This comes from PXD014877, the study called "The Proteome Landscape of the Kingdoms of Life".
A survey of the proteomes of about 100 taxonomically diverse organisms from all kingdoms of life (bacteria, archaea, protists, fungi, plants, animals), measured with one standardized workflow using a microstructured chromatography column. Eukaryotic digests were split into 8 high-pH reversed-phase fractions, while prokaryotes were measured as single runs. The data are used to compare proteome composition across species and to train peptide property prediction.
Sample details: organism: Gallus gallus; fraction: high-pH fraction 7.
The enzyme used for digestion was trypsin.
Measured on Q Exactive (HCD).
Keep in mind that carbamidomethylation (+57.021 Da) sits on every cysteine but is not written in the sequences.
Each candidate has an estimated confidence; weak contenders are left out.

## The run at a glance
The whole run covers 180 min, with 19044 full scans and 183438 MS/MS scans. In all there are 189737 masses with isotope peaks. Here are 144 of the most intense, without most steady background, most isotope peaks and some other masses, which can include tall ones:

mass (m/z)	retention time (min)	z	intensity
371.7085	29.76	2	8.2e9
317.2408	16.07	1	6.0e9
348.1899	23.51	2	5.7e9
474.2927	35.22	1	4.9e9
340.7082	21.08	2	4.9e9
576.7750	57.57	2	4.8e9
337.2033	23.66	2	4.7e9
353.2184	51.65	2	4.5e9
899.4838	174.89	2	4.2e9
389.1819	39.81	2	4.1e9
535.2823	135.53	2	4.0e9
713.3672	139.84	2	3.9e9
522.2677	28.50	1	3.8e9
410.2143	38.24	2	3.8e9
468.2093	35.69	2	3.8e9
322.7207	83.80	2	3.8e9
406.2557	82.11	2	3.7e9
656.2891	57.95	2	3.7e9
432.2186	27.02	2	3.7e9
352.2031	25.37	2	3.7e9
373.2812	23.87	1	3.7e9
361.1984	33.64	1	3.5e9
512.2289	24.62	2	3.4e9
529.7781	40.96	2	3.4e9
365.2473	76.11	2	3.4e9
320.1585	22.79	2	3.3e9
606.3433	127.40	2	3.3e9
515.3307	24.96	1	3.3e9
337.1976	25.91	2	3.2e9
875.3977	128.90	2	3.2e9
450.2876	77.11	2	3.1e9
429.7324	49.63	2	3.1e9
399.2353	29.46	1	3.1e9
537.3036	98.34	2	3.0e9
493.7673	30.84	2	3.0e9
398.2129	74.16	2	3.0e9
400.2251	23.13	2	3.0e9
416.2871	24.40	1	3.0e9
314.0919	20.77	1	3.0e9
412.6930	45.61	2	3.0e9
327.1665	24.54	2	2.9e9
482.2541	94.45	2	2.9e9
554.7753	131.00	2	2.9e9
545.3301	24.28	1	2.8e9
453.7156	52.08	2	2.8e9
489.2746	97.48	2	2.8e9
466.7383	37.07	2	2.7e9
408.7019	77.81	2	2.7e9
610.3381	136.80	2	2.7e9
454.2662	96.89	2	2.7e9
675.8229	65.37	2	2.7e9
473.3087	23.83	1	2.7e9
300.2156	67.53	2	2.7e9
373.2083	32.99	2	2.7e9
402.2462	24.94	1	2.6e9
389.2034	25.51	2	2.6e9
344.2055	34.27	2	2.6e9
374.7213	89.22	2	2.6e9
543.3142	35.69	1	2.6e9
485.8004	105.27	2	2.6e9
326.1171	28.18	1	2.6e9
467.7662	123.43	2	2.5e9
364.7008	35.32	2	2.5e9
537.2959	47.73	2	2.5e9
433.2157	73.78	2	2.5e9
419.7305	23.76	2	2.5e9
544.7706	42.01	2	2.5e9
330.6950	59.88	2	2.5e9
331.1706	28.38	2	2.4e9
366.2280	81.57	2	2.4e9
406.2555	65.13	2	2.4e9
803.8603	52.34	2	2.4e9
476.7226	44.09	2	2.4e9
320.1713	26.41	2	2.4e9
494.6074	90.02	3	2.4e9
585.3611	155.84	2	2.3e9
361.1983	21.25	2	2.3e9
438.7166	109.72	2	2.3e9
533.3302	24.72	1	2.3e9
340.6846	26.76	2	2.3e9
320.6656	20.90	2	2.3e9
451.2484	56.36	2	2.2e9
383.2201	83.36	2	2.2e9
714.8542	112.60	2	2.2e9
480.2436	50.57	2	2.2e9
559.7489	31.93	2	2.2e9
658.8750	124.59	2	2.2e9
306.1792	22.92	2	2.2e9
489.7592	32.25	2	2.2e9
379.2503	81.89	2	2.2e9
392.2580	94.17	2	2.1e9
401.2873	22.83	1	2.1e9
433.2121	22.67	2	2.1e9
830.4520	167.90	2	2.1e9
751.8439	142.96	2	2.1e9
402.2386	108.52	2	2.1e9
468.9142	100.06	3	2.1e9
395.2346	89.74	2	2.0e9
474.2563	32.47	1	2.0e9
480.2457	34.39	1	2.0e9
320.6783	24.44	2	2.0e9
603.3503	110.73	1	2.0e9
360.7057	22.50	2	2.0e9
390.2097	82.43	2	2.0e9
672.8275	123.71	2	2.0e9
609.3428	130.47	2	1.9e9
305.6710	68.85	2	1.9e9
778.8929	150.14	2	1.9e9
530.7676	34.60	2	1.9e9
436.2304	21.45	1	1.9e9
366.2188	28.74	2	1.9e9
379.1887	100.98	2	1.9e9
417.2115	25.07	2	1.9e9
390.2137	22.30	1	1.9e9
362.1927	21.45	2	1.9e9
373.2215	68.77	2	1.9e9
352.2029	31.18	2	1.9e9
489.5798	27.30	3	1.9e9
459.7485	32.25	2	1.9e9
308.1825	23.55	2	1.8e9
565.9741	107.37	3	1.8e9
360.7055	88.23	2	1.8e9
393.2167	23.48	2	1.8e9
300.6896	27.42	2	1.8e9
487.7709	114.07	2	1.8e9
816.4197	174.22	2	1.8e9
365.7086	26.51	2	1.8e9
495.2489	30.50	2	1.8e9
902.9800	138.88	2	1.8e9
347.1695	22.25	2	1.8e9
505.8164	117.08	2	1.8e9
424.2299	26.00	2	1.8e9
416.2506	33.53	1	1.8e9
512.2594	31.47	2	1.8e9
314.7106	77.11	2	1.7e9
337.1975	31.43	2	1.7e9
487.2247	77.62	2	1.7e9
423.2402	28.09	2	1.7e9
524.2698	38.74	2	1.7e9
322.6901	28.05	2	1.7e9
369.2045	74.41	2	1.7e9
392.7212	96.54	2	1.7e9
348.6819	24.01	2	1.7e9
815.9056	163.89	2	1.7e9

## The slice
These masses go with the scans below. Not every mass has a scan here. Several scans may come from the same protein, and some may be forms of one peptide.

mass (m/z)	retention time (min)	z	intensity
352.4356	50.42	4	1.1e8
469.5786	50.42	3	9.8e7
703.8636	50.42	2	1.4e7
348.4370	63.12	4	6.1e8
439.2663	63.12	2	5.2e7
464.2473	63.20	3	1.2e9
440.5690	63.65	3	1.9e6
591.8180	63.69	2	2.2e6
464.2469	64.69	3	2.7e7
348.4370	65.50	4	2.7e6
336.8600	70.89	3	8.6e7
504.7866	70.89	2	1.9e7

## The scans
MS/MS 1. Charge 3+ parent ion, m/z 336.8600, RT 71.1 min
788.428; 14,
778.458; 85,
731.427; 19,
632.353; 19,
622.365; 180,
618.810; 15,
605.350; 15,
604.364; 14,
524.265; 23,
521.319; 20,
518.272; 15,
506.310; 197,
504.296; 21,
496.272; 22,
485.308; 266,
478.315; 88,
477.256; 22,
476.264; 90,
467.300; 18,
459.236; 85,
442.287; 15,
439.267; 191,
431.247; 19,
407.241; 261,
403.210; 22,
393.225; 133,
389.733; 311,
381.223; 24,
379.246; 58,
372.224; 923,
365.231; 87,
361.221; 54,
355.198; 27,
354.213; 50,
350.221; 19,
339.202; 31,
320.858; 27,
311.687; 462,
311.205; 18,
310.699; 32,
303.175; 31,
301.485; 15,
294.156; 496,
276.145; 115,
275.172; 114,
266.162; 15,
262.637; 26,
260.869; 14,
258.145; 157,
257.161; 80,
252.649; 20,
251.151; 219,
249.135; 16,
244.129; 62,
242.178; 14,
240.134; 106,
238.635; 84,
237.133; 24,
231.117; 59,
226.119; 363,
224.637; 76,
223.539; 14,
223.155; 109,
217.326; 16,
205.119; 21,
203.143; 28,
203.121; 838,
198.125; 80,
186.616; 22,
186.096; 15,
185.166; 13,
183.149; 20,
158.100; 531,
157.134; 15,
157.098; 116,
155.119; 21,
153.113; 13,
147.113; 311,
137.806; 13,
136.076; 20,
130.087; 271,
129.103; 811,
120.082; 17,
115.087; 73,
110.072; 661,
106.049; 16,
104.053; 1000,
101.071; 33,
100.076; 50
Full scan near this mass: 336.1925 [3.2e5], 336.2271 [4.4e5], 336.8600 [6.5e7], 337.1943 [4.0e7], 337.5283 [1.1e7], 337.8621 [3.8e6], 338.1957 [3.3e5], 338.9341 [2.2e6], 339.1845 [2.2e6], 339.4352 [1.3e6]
Peak identities: 147.113 (y(1)) | 275.172 (y(2)) | 372.224 (y(3)) | 186.616 (y(3)^2) | 485.308 (y(4)) | 622.365 (y(5)) | 311.687 (y(5)^2) | 361.221 (y(6)^2) | 778.458 (y(7)) | 389.733 (y(7)^2) | 439.267 (y(8)^2) | 231.117 (b(2)) | 524.265 (b(5)) | 262.637 (b(5)^2) | 129.103 (y(1)-H2O) | 130.087 (y(1)-NH3) | 257.161 (y(2)-H2O) | 258.145 (y(2)-NH3) | 354.213 (y(3)-H2O) | 355.198 (y(3)-NH3) | 467.300 (y(4)-H2O) | 303.175 (y(5)-NH3^2) | 381.223 (y(7)-NH3^2) | 203.121 (a(2)) | 496.272 (a(5)) | 157.098 (int. VG) | 198.125 (int. PQ-CO) | 223.155 (int. HL-CO) | 226.119 (int. PQ) | 237.133 (int. VH) | 251.151 (int. HL) | 294.156 (int. GVH) | 339.202 (int. LPQ) | 350.221 (int. VHL) | 393.225 (int. VGVH) | 407.241 (int. GVHL) | 476.264 (int. HLPQ) | 101.071 (imm(Q)) | 104.053 (imm(M)) | 110.072 (imm(H))
Top hit: MVGVHLPQK
Reliability: 0.99
Alternative assignments: none close
Protein: Phosphoglycerate kinase (PGK, P51903)

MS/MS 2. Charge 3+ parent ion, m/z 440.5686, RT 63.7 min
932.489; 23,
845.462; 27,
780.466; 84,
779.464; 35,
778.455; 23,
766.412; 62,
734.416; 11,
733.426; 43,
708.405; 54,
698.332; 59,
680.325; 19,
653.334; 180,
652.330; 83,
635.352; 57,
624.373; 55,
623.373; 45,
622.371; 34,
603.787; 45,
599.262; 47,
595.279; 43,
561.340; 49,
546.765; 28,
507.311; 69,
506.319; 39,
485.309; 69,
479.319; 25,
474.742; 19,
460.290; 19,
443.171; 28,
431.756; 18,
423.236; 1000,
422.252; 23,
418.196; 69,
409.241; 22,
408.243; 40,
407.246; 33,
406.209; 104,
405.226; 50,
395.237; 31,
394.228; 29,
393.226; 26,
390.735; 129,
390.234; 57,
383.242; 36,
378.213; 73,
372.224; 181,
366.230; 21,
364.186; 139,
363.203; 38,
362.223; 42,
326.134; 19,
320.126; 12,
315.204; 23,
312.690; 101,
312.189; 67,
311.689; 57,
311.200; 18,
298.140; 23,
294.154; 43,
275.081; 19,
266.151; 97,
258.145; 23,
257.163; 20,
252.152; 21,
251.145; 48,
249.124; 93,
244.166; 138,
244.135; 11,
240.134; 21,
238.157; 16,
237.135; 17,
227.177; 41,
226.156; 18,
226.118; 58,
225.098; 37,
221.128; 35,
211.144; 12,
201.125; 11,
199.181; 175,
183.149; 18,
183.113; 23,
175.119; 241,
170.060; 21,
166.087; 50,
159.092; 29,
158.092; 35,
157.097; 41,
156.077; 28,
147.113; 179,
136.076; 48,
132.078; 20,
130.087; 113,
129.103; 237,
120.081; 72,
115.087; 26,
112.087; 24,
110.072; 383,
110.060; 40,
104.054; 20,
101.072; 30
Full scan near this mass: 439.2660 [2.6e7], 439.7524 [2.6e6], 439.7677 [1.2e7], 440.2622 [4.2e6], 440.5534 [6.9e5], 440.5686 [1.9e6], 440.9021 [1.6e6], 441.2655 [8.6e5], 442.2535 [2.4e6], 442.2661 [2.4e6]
Compared with scan 1, this peptide measures about 311.13 Da heavier. Recurring here: that scan's y(1), y(3), y(4), y(5), y(5)^2 and y(7). Moved by the same mass, divided by the ion's charge: scan 1's b(5)^2 to 418.196 (b(8)^2 here).
Peak identities: 147.113 (y(1)) | 372.224 (y(3)) | 485.309 (y(4)) | 622.371 (y(5)) | 311.689 (y(5)^2) | 778.455 (y(7)) | 225.098 (b(2)) | 443.171 (b(4)) | 599.262 (b(6)) | 698.332 (b(7)) | 418.196 (b(8)^2) | 474.742 (b(9)^2) | 129.103 (y(1)-H2O) | 130.087 (y(1)-NH3) | 257.163 (y(2)-H2O) | 258.145 (y(2)-NH3) | 680.325 (b(7)-H2O) | 294.154 (int. GVH) | 393.226 (int. VGVH) | 101.072 (imm(Q)) | 104.054 (imm(M)) | 110.072 (imm(H))
Top hit: HSSMVGVHLPQK
Reliability: 0.99
Alternative assignments: none close
Protein: Phosphoglycerate kinase (PGK, P51903)

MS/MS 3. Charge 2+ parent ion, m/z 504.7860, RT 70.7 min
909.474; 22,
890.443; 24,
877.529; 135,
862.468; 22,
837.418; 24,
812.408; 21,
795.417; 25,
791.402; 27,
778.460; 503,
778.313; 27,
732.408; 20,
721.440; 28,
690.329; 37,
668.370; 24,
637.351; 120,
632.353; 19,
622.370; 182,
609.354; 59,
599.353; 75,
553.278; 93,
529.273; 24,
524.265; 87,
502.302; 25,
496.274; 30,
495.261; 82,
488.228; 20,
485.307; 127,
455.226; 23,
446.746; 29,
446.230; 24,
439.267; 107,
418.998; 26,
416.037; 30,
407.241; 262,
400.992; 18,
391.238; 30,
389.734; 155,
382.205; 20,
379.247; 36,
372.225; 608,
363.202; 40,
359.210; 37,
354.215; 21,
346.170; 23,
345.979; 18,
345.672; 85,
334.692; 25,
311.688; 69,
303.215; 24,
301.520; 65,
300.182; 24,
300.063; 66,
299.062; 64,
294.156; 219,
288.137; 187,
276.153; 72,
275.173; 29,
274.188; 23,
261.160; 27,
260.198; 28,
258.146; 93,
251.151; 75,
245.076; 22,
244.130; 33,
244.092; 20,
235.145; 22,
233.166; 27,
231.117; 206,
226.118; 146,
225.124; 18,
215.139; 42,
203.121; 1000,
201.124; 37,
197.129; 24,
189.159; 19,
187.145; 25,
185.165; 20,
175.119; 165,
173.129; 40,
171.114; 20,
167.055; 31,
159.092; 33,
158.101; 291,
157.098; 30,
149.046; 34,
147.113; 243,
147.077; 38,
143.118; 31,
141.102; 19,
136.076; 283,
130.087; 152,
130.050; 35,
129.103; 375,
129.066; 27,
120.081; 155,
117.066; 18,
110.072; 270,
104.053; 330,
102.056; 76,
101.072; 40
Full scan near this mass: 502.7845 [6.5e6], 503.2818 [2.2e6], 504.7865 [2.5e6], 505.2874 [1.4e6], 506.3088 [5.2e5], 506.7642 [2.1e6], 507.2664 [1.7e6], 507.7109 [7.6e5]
Same neutral mass as scan 1, in a different charge state and at about the same time. Shared peaks include that scan's y(2), y(3), y(4), y(5), y(5)^2, y(7), y(7)^2 and y(8)^2.
Peak identities: 147.113 (y(1)) | 275.173 (y(2)) | 372.225 (y(3)) | 485.307 (y(4)) | 622.370 (y(5)) | 311.688 (y(5)^2) | 721.440 (y(6)) | 778.460 (y(7)) | 389.734 (y(7)^2) | 877.529 (y(8)) | 439.267 (y(8)^2) | 231.117 (b(2)) | 288.137 (b(3)) | 524.265 (b(5)) | 637.351 (b(6)) | 862.468 (b(8)) | 129.103 (y(1)-H2O) | 130.087 (y(1)-NH3) | 258.146 (y(2)-NH3) | 354.215 (y(3)-H2O) | 203.121 (a(2)) | 609.354 (a(6)) | 496.274 (p-NH3^2) | 157.098 (int. VG) | 226.118 (int. PQ) | 251.151 (int. HL) | 294.156 (int. GVH) | 407.241 (int. GVHL) | 101.072 (imm(Q)) | 104.053 (imm(M)) | 110.072 (imm(H))
Top hit: MVGVHLPQK
Reliability: 0.99
Alternative assignments: none close
Protein: Phosphoglycerate kinase (PGK, P51903)

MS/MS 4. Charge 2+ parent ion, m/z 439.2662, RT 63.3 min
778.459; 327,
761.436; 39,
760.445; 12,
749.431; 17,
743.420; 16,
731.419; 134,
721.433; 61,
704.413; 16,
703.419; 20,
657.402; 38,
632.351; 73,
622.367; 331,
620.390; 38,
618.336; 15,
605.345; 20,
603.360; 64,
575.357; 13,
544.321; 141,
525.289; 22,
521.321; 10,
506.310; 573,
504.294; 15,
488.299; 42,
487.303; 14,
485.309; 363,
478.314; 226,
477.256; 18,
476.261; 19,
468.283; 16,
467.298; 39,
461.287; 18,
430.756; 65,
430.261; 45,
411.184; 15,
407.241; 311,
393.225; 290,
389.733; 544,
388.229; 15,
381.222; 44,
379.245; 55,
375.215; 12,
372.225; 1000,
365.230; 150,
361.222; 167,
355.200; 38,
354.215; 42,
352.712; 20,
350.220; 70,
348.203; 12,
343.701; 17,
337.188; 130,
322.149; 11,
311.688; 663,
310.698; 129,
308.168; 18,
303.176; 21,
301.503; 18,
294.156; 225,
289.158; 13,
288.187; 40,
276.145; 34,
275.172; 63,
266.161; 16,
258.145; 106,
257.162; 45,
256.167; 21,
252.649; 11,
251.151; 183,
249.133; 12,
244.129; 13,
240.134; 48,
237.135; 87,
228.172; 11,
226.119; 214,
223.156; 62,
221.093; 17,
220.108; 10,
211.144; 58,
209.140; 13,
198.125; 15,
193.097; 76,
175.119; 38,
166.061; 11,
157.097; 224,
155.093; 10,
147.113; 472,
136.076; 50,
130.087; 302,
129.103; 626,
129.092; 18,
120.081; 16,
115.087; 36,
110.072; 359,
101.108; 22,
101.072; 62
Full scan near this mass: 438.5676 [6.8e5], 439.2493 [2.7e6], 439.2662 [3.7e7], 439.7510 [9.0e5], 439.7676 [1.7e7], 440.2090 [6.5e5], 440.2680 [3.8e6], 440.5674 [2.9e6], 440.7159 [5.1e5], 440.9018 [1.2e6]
Against scan 3, the neutral mass is about 131.04 Da lighter. Recurring here: that scan's y(2), y(3), y(4), y(5), y(5)^2, y(6), y(7) and y(7)^2. Shifted by that mass: that scan's b(3) to 157.097 (b(2) here), b(5) to 393.225 (b(4) here), b(6) to 506.310 (b(5) here), b(8) to 731.419 (b(7) here).
Peak identities: 147.113 (y(1)) | 275.172 (y(2)) | 372.225 (y(3)) | 485.309 (y(4)) | 622.367 (y(5)) | 311.688 (y(5)^2) | 721.433 (y(6)) | 361.222 (y(6)^2) | 778.459 (y(7)) | 389.733 (y(7)^2) | 157.097 (b(2)) | 256.167 (b(3)) | 393.225 (b(4)) | 506.310 (b(5)) | 603.360 (b(6)) | 731.419 (b(7)) | 130.087 (y(1)-NH3) | 257.162 (y(2)-H2O) | 258.145 (y(2)-NH3) | 354.215 (y(3)-H2O) | 355.200 (y(3)-NH3) | 467.298 (y(4)-H2O) | 468.283 (y(4)-NH3) | 605.345 (y(5)-NH3) | 303.176 (y(5)-NH3^2) | 704.413 (y(6)-NH3) | 352.712 (y(6)-NH3^2) | 761.436 (y(7)-NH3) | 381.222 (y(7)-NH3^2) | 375.215 (b(4)-H2O) | 488.299 (b(5)-H2O) | 129.103 (a(2)) | 228.172 (a(3)) | 365.230 (a(4)) | 478.314 (a(5)) | 430.261 (p-H2O^2) | 430.756 (p-NH3^2) | 198.125 (int. PQ-CO) | 209.140 (int. VH-CO) | 211.144 (int. LP) | 223.156 (int. HL-CO) | 226.119 (int. PQ) | 237.135 (int. VH) | 251.151 (int. HL) | 294.156 (int. GVH) | 348.203 (int. HLP) | 350.220 (int. VHL) | 407.241 (int. GVHL) | 476.261 (int. HLPQ) | 101.072 (imm(Q)) | 101.108 (imm(K)) | 110.072 (imm(H))
Top hit: VGVHLPQK
Reliability: 0.99
Alternative assignments: none close
Protein: Phosphoglycerate kinase (PGK, P51903)

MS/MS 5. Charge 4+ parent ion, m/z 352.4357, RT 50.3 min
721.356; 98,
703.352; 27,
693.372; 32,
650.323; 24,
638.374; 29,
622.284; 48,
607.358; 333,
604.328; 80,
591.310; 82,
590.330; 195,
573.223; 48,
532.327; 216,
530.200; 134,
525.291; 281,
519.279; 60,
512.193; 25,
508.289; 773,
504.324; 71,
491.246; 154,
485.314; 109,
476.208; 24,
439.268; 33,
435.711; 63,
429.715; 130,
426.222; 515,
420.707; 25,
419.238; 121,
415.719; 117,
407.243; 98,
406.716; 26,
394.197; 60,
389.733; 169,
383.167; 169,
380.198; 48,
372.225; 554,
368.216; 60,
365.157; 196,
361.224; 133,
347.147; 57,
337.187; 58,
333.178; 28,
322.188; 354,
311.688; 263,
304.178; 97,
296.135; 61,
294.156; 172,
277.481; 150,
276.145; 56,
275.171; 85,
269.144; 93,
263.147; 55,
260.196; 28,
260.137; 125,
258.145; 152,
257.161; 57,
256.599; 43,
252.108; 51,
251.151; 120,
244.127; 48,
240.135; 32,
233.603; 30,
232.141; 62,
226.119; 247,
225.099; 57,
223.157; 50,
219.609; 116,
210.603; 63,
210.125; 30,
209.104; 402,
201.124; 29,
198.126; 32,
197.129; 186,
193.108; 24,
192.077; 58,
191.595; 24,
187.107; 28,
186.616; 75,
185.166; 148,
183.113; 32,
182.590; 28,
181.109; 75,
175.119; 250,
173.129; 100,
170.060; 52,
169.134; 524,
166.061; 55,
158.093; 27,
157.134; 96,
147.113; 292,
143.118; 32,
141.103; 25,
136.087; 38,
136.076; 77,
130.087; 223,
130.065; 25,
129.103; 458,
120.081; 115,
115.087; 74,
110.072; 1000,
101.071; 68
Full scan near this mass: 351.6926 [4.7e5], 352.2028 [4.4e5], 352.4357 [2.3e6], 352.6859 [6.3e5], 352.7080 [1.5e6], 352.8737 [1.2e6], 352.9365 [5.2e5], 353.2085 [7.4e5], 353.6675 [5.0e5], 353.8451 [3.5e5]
Relative to scan 2, the neutral mass is about 87.03 Da heavier. Shared peaks include scan 2's y(1), y(3), y(4) and y(5)^2. Shifted by that mass: scan 2's b(4) to 530.200 (b(5) here).
Peak identities: 147.113 (y(1)) | 275.171 (y(2)) | 372.225 (y(3)) | 186.616 (y(3)^2) | 485.314 (y(4)) | 311.688 (y(5)^2) | 361.224 (y(6)^2) | 389.733 (y(7)^2) | 439.268 (y(8)^2) | 209.104 (b(2)) | 296.135 (b(3)) | 383.167 (b(4)) | 530.200 (b(5)) | 129.103 (y(1)-H2O) | 130.087 (y(1)-NH3) | 257.161 (y(2)-H2O) | 258.145 (y(2)-NH3) | 591.310 (y(11)-NH3^2) | 365.157 (b(4)-H2O) | 512.193 (b(5)-H2O) | 256.599 (b(5)-H2O^2) | 181.109 (a(2)) | 294.156 (int. GVH) | 407.243 (int. GVHL) | 101.071 (imm(Q)) | 110.072 (imm(H))
Top hit: AHSSM(ox)VGVHLPQK
Reliability: 0.99
Alternative assignments: none close
Protein: Phosphoglycerate kinase (PGK, P51903)

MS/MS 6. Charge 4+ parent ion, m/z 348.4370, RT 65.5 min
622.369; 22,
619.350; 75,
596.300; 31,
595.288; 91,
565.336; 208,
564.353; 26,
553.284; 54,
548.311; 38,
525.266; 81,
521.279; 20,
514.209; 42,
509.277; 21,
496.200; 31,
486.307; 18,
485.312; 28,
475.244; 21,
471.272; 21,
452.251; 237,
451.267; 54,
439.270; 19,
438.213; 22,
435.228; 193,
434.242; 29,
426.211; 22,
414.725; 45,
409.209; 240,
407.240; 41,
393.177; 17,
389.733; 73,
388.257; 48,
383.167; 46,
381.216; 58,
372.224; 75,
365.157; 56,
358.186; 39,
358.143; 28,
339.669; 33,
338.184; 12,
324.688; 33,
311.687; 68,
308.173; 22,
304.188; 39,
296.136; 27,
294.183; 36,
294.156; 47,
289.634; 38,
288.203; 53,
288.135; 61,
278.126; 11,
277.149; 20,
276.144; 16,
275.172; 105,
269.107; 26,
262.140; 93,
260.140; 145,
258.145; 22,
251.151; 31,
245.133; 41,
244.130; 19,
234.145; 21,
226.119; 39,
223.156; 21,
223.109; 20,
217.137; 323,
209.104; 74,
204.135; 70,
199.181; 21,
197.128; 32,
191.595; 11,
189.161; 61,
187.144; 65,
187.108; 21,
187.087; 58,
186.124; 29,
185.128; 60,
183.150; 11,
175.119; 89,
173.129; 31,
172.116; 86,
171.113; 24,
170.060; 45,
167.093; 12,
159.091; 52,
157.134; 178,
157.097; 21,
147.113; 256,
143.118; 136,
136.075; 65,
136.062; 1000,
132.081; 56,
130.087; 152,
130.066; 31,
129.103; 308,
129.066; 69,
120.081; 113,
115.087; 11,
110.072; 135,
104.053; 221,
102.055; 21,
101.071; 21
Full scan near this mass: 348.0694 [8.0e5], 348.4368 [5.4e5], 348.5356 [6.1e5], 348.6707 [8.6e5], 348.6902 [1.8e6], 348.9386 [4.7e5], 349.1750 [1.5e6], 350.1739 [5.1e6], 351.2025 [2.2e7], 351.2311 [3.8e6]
Against scan 5, this peptide measures about 15.99 Da lighter. Recurring here: that scan's b(4), y(1), y(2), y(3), y(4), y(5)^2, y(7)^2 and y(8)^2. Shifted by that mass: scan 5's b(5) to 514.209.
Peak identities: 147.113 (y(1)) | 275.172 (y(2)) | 372.224 (y(3)) | 485.312 (y(4)) | 622.369 (y(5)) | 311.687 (y(5)^2) | 389.733 (y(7)^2) | 439.270 (y(8)^2) | 209.104 (b(2)) | 296.136 (b(3)) | 383.167 (b(4)) | 514.209 (b(5)) | 129.103 (y(1)-H2O) | 130.087 (y(1)-NH3) | 258.145 (y(2)-NH3) | 381.216 (y(7)-NH3^2) | 278.126 (b(3)-H2O) | 365.157 (b(4)-H2O) | 496.200 (b(5)-H2O) | 294.156 (int. GVH) | 407.240 (int. GVHL) | 101.071 (imm(Q)) | 104.053 (imm(M)) | 110.072 (imm(H))
Top hit: AHSSMVGVHLPQK
Reliability: 0.99
Alternative assignments: none close
Protein: Phosphoglycerate kinase (PGK, P51903)

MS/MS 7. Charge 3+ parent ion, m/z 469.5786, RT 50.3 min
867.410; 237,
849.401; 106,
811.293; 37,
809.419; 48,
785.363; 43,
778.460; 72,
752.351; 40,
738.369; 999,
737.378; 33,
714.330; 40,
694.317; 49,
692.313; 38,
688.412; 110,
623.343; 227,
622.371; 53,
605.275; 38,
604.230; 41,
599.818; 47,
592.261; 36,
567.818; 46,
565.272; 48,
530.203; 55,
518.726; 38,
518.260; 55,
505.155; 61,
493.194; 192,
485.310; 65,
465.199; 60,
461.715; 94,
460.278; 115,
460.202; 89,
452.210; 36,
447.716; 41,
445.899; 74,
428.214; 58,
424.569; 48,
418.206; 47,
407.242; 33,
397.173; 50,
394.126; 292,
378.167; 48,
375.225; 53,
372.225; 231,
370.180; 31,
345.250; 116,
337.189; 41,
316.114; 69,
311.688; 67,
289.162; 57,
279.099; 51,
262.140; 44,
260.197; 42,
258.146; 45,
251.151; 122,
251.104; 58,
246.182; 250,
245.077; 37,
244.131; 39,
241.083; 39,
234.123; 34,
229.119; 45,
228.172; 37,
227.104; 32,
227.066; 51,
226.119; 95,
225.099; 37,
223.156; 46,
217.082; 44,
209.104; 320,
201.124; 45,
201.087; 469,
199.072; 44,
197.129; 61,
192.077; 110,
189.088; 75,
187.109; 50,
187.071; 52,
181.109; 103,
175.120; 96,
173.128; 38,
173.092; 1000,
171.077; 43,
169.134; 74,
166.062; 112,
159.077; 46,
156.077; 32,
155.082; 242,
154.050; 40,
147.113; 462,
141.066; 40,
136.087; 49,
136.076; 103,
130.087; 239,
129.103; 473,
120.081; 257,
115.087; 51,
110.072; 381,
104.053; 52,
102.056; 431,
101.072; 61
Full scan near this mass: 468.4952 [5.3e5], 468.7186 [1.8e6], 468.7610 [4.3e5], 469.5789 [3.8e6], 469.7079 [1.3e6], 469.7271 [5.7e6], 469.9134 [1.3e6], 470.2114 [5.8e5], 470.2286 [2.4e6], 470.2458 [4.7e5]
Same neutral mass as scan 5, at another charge and at about the same time. Recurring here: scan 5's b(2), b(5), y(1), y(3), y(4) and y(5)^2.
Peak identities: 147.113 (y(1)) | 372.225 (y(3)) | 485.310 (y(4)) | 622.371 (y(5)) | 311.688 (y(5)^2) | 778.460 (y(7)) | 599.818 (y(11)^2) | 445.899 (y(12)^3) | 209.104 (b(2)) | 530.203 (b(5)) | 785.363 (b(8)) | 461.715 (b(9)^2) | 518.260 (b(10)^2) | 129.103 (y(1)-H2O) | 130.087 (y(1)-NH3) | 258.146 (y(2)-NH3) | 567.818 (y(11)-CH4SO^2) | 565.272 (b(6)-CH4SO) | 181.109 (a(2)) | 407.242 (int. GVHL) | 101.072 (imm(Q)) | 104.053 (imm(M)) | 110.072 (imm(H))
Top hit: AHSSM(ox)VGVHLPQK
Reliability: 0.99
Alternative assignments: none close
Protein: Phosphoglycerate kinase (PGK, P51903)

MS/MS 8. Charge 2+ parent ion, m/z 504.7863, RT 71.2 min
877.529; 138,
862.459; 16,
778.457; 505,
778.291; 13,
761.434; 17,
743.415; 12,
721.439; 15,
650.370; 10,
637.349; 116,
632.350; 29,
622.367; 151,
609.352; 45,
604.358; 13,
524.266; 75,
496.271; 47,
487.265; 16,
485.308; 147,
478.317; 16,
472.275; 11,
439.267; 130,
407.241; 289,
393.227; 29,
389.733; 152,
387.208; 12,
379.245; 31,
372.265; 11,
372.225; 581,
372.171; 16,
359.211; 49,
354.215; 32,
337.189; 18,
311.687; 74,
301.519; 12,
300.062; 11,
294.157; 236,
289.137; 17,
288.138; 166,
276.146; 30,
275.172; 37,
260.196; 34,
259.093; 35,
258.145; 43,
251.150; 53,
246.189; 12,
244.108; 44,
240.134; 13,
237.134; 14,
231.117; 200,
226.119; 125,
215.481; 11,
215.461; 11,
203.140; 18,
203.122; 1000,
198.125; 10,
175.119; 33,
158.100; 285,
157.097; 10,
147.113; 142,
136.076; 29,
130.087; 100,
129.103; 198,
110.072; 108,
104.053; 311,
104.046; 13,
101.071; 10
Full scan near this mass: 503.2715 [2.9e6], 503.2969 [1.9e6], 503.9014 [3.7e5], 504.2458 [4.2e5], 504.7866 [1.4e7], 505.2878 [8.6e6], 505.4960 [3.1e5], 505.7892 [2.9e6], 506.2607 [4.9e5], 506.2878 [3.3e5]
Same neutral mass as scan 1, at another charge and at about the same time. Shared peaks include scan 1's y(2), y(3), y(4), y(5), y(5)^2, y(7), y(7)^2 and y(8)^2.
Peak identities: 147.113 (y(1)) | 275.172 (y(2)) | 372.225 (y(3)) | 485.308 (y(4)) | 622.367 (y(5)) | 311.687 (y(5)^2) | 721.439 (y(6)) | 778.457 (y(7)) | 389.733 (y(7)^2) | 877.529 (y(8)) | 439.267 (y(8)^2) | 231.117 (b(2)) | 288.138 (b(3)) | 387.208 (b(4)) | 524.266 (b(5)) | 637.349 (b(6)) | 862.459 (b(8)) | 129.103 (y(1)-H2O) | 130.087 (y(1)-NH3) | 258.145 (y(2)-NH3) | 354.215 (y(3)-H2O) | 761.434 (y(7)-NH3) | 203.122 (a(2)) | 359.211 (a(4)) | 609.352 (a(6)) | 496.271 (p-NH3^2) | 157.097 (int. VG) | 198.125 (int. PQ-CO) | 226.119 (int. PQ) | 237.134 (int. VH) | 251.150 (int. HL) | 294.157 (int. GVH) | 393.227 (int. VGVH) | 407.241 (int. GVHL) | 101.071 (imm(Q)) | 104.053 (imm(M)) | 110.072 (imm(H))
Top hit: MVGVHLPQK
Reliability: 0.99
Alternative assignments: none close
Protein: Phosphoglycerate kinase (PGK, P51903)

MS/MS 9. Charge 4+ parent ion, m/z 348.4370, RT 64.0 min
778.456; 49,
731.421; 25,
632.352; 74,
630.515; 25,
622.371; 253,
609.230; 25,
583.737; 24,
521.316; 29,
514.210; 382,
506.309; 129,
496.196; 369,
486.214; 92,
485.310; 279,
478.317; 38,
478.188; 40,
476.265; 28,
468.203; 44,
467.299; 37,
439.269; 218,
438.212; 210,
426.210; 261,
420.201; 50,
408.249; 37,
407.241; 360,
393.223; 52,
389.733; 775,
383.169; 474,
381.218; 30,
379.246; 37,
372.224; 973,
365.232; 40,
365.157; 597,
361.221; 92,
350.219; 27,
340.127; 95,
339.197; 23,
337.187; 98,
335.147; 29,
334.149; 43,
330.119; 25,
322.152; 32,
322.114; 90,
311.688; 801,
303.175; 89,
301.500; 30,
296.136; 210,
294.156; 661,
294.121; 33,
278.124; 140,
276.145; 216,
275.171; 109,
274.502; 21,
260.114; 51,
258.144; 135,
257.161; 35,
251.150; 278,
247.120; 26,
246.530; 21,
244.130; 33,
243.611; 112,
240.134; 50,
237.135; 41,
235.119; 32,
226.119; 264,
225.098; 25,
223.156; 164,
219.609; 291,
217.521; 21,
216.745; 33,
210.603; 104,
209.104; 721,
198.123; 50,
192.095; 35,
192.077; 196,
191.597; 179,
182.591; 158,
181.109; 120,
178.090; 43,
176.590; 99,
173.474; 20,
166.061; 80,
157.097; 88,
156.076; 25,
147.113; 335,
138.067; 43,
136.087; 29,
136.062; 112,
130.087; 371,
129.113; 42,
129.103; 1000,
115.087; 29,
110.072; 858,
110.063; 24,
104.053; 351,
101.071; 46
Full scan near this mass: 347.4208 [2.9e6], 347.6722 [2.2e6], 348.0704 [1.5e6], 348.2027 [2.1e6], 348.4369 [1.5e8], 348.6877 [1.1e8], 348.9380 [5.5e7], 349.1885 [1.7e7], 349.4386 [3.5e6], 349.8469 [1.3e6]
The same precursor as scan 6, but 2 min earlier. The peaks in common include that scan's y(1), y(2), y(3), y(4), y(5), y(5)^2, y(7)^2 and y(8)^2.
Peak identities: 147.113 (y(1)) | 275.171 (y(2)) | 372.224 (y(3)) | 485.310 (y(4)) | 622.371 (y(5)) | 311.688 (y(5)^2) | 361.221 (y(6)^2) | 778.456 (y(7)) | 389.733 (y(7)^2) | 439.269 (y(8)^2) | 209.104 (b(2)) | 296.136 (b(3)) | 383.169 (b(4)) | 514.210 (b(5)) | 129.103 (y(1)-H2O) | 130.087 (y(1)-NH3) | 257.161 (y(2)-H2O) | 258.144 (y(2)-NH3) | 467.299 (y(4)-H2O) | 303.175 (y(5)-NH3^2) | 381.218 (y(7)-NH3^2) | 278.124 (b(3)-H2O) | 365.157 (b(4)-H2O) | 496.196 (b(5)-H2O) | 181.109 (a(2)) | 486.214 (a(5)) | 157.097 (int. VG) | 198.123 (int. PQ-CO) | 223.156 (int. HL-CO) | 225.098 (int. HS) | 226.119 (int. PQ) | 237.135 (int. VH) | 251.150 (int. HL) | 294.156 (int. GVH) | 350.219 (int. VHL) | 393.223 (int. VGVH) | 407.241 (int. GVHL) | 476.265 (int. HLPQ) | 101.071 (imm(Q)) | 104.053 (imm(M)) | 110.072 (imm(H))
Top hit: AHSSMVGVHLPQK
Reliability: 0.99
Alternative assignments: none close
Protein: Phosphoglycerate kinase (PGK, P51903)

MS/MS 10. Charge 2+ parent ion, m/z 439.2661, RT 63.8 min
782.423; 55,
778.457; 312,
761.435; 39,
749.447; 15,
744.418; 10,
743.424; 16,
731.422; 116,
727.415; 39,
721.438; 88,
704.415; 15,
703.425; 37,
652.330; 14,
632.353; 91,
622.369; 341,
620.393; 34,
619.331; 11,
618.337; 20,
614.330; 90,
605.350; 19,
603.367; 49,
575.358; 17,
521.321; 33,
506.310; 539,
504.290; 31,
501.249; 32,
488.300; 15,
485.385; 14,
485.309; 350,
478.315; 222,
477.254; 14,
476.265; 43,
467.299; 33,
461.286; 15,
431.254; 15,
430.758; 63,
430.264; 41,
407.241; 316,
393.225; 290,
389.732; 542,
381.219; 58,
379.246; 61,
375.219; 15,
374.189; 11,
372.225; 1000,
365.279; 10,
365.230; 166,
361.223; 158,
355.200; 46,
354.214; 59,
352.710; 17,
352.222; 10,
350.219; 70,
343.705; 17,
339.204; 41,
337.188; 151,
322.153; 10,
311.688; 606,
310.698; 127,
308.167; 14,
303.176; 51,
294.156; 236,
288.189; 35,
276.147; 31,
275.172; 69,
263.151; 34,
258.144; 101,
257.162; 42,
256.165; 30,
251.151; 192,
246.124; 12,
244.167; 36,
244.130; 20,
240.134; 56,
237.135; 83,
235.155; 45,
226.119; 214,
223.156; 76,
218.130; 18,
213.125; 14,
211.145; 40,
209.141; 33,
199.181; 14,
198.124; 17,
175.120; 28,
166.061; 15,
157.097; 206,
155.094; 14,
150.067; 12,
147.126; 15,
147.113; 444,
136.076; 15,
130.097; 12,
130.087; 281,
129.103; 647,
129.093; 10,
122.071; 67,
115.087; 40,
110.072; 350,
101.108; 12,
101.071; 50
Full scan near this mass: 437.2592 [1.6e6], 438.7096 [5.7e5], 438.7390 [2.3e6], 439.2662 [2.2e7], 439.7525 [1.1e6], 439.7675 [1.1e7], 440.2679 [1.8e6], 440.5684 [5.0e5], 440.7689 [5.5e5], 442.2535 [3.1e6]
Same precursor as scan 4. Recurring here: that scan's y(3), y(4), y(5), y(5)^2, y(6), y(6)^2, y(7) and y(7)^2.
Peak identities: 147.113 (y(1)) | 275.172 (y(2)) | 372.225 (y(3)) | 485.309 (y(4)) | 622.369 (y(5)) | 311.688 (y(5)^2) | 721.438 (y(6)) | 361.223 (y(6)^2) | 778.457 (y(7)) | 389.732 (y(7)^2) | 157.097 (b(2)) | 256.165 (b(3)) | 393.225 (b(4)) | 506.310 (b(5)) | 603.367 (b(6)) | 731.422 (b(7)) | 130.087 (y(1)-NH3) | 257.162 (y(2)-H2O) | 258.144 (y(2)-NH3) | 354.214 (y(3)-H2O) | 355.200 (y(3)-NH3) | 467.299 (y(4)-H2O) | 303.176 (y(5)-NH3^2) | 704.415 (y(6)-NH3) | 352.710 (y(6)-NH3^2) | 761.435 (y(7)-NH3) | 381.219 (y(7)-NH3^2) | 488.300 (b(5)-H2O) | 129.103 (a(2)) | 365.230 (a(4)) | 478.315 (a(5)) | 703.425 (a(7)) | 430.264 (p-H2O^2) | 430.758 (p-NH3^2) | 198.124 (int. PQ-CO) | 209.141 (int. VH-CO) | 211.145 (int. LP) | 223.156 (int. HL-CO) | 226.119 (int. PQ) | 237.135 (int. VH) | 251.151 (int. HL) | 294.156 (int. GVH) | 339.204 (int. LPQ) | 350.219 (int. VHL) | 407.241 (int. GVHL) | 476.265 (int. HLPQ) | 101.071 (imm(Q)) | 101.108 (imm(K)) | 110.072 (imm(H))
Top hit: VGVHLPQK
Reliability: 0.99
Alternative assignments: none close
Protein: Phosphoglycerate kinase (PGK, P51903)

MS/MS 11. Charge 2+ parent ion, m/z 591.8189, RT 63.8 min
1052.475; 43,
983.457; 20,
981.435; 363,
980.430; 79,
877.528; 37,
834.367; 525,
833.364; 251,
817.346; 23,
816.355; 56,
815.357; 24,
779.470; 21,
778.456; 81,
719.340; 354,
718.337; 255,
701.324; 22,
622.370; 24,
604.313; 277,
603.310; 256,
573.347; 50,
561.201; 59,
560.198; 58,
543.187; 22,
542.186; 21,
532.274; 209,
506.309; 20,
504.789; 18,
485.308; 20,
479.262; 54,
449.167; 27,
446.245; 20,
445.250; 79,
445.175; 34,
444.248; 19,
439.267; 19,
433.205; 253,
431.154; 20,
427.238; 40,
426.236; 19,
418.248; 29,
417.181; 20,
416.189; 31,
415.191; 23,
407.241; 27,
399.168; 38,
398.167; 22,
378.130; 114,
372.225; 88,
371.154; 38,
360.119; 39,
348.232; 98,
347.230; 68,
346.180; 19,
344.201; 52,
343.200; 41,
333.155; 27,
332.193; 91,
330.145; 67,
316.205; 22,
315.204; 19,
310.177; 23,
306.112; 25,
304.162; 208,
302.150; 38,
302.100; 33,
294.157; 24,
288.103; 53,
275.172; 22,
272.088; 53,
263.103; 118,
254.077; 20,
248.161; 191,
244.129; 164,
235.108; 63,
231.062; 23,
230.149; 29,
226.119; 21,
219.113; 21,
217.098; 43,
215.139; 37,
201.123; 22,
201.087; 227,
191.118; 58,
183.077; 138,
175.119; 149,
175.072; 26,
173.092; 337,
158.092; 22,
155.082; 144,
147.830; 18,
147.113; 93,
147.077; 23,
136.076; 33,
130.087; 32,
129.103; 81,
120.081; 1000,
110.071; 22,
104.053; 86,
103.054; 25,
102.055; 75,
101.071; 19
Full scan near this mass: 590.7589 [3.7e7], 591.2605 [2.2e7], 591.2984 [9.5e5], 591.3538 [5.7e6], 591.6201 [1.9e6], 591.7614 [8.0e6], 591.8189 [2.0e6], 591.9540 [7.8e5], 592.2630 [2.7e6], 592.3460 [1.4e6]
Compared with scan 2, the neutral mass is about 137.06 Da lighter. Shared peaks include that scan's y(1), y(3), y(4), y(5) and y(7). Shifted by that mass: that scan's b(4) to 306.112 (b(3) here).
Peak identities: 147.113 (y(1)) | 275.172 (y(2)) | 372.225 (y(3)) | 485.308 (y(4)) | 622.370 (y(5)) | 778.456 (y(7)) | 877.528 (y(8)) | 439.267 (y(8)^2) | 504.789 (y(9)^2) | 175.072 (b(2)) | 306.112 (b(3)) | 129.103 (y(1)-H2O) | 130.087 (y(1)-NH3) | 288.103 (b(3)-H2O) | 147.077 (a(2)) | 101.071 (imm(Q)) | 104.053 (imm(M)) | 110.071 (imm(H))
Top hit: SSMVGVHLPQK
Reliability: 0.90
Alternative assignments: none close
Protein: Phosphoglycerate kinase (PGK, P51903)

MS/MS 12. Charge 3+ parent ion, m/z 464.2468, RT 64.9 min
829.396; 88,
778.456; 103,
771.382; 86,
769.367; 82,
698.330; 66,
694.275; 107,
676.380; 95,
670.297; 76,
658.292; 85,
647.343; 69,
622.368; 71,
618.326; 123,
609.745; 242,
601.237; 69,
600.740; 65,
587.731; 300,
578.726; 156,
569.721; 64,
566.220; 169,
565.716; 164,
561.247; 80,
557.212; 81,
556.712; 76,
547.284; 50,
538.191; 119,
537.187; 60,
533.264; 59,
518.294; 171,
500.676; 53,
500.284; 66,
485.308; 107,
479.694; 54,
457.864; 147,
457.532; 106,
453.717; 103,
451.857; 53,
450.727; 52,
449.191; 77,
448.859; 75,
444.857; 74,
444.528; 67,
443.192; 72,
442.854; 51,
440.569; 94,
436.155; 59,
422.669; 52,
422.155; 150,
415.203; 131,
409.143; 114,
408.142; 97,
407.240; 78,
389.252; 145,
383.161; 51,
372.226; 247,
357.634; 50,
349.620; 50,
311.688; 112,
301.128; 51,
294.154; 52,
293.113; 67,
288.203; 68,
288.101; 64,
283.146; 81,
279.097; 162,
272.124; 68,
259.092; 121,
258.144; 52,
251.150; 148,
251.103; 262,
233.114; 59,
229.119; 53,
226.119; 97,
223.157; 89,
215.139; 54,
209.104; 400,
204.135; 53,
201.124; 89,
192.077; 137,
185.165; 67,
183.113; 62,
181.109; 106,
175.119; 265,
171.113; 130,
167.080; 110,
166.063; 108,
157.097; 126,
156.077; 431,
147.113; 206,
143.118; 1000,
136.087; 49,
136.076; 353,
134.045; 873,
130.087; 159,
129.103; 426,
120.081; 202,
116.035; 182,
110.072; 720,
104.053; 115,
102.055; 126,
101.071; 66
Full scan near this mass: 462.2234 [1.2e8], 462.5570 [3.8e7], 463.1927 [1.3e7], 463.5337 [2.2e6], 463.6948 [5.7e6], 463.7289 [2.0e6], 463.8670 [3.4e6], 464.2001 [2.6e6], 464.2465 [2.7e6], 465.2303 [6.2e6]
Same neutral mass as scan 6, at another charge. The peaks in common include scan 6's b(2), y(1), y(3), y(4), y(5) and y(5)^2.
Peak identities: 147.113 (y(1)) | 372.226 (y(3)) | 485.308 (y(4)) | 622.368 (y(5)) | 311.688 (y(5)^2) | 778.456 (y(7)) | 440.569 (y(12)^3) | 209.104 (b(2)) | 670.297 (b(7)) | 769.367 (b(8)) | 453.717 (b(9)^2) | 129.103 (y(1)-H2O) | 130.087 (y(1)-NH3) | 258.144 (y(2)-NH3) | 181.109 (a(2)) | 101.071 (imm(Q)) | 104.053 (imm(M)) | 110.072 (imm(H))
Top hit: AHSSMVGVHLPQK
Reliability: 0.99
Alternative assignments: none close
Protein: Phosphoglycerate kinase (PGK, P51903)

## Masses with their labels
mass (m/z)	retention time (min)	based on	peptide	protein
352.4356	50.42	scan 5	AHSSM(ox)VGVHLPQK	PGK
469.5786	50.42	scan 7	AHSSM(ox)VGVHLPQK	PGK
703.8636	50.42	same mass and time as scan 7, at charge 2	AHSSM(ox)VGVHLPQK	PGK
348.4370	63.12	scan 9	AHSSMVGVHLPQK	PGK
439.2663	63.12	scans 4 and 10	VGVHLPQK	PGK
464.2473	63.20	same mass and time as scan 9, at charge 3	AHSSMVGVHLPQK	PGK
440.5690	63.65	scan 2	HSSMVGVHLPQK	PGK
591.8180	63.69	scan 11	SSMVGVHLPQK	PGK
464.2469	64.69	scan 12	AHSSMVGVHLPQK	PGK
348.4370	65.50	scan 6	AHSSMVGVHLPQK	PGK
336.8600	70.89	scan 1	MVGVHLPQK	PGK
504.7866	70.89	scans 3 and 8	MVGVHLPQK	PGK

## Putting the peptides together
- Scans 1, 2, 3, 4, 5, 6, 7, 8, 9, 10, 11 and 12: 5 peptides of Phosphoglycerate kinase (PGK, P51903). These scans cover residues 172-184 of its 417 residues.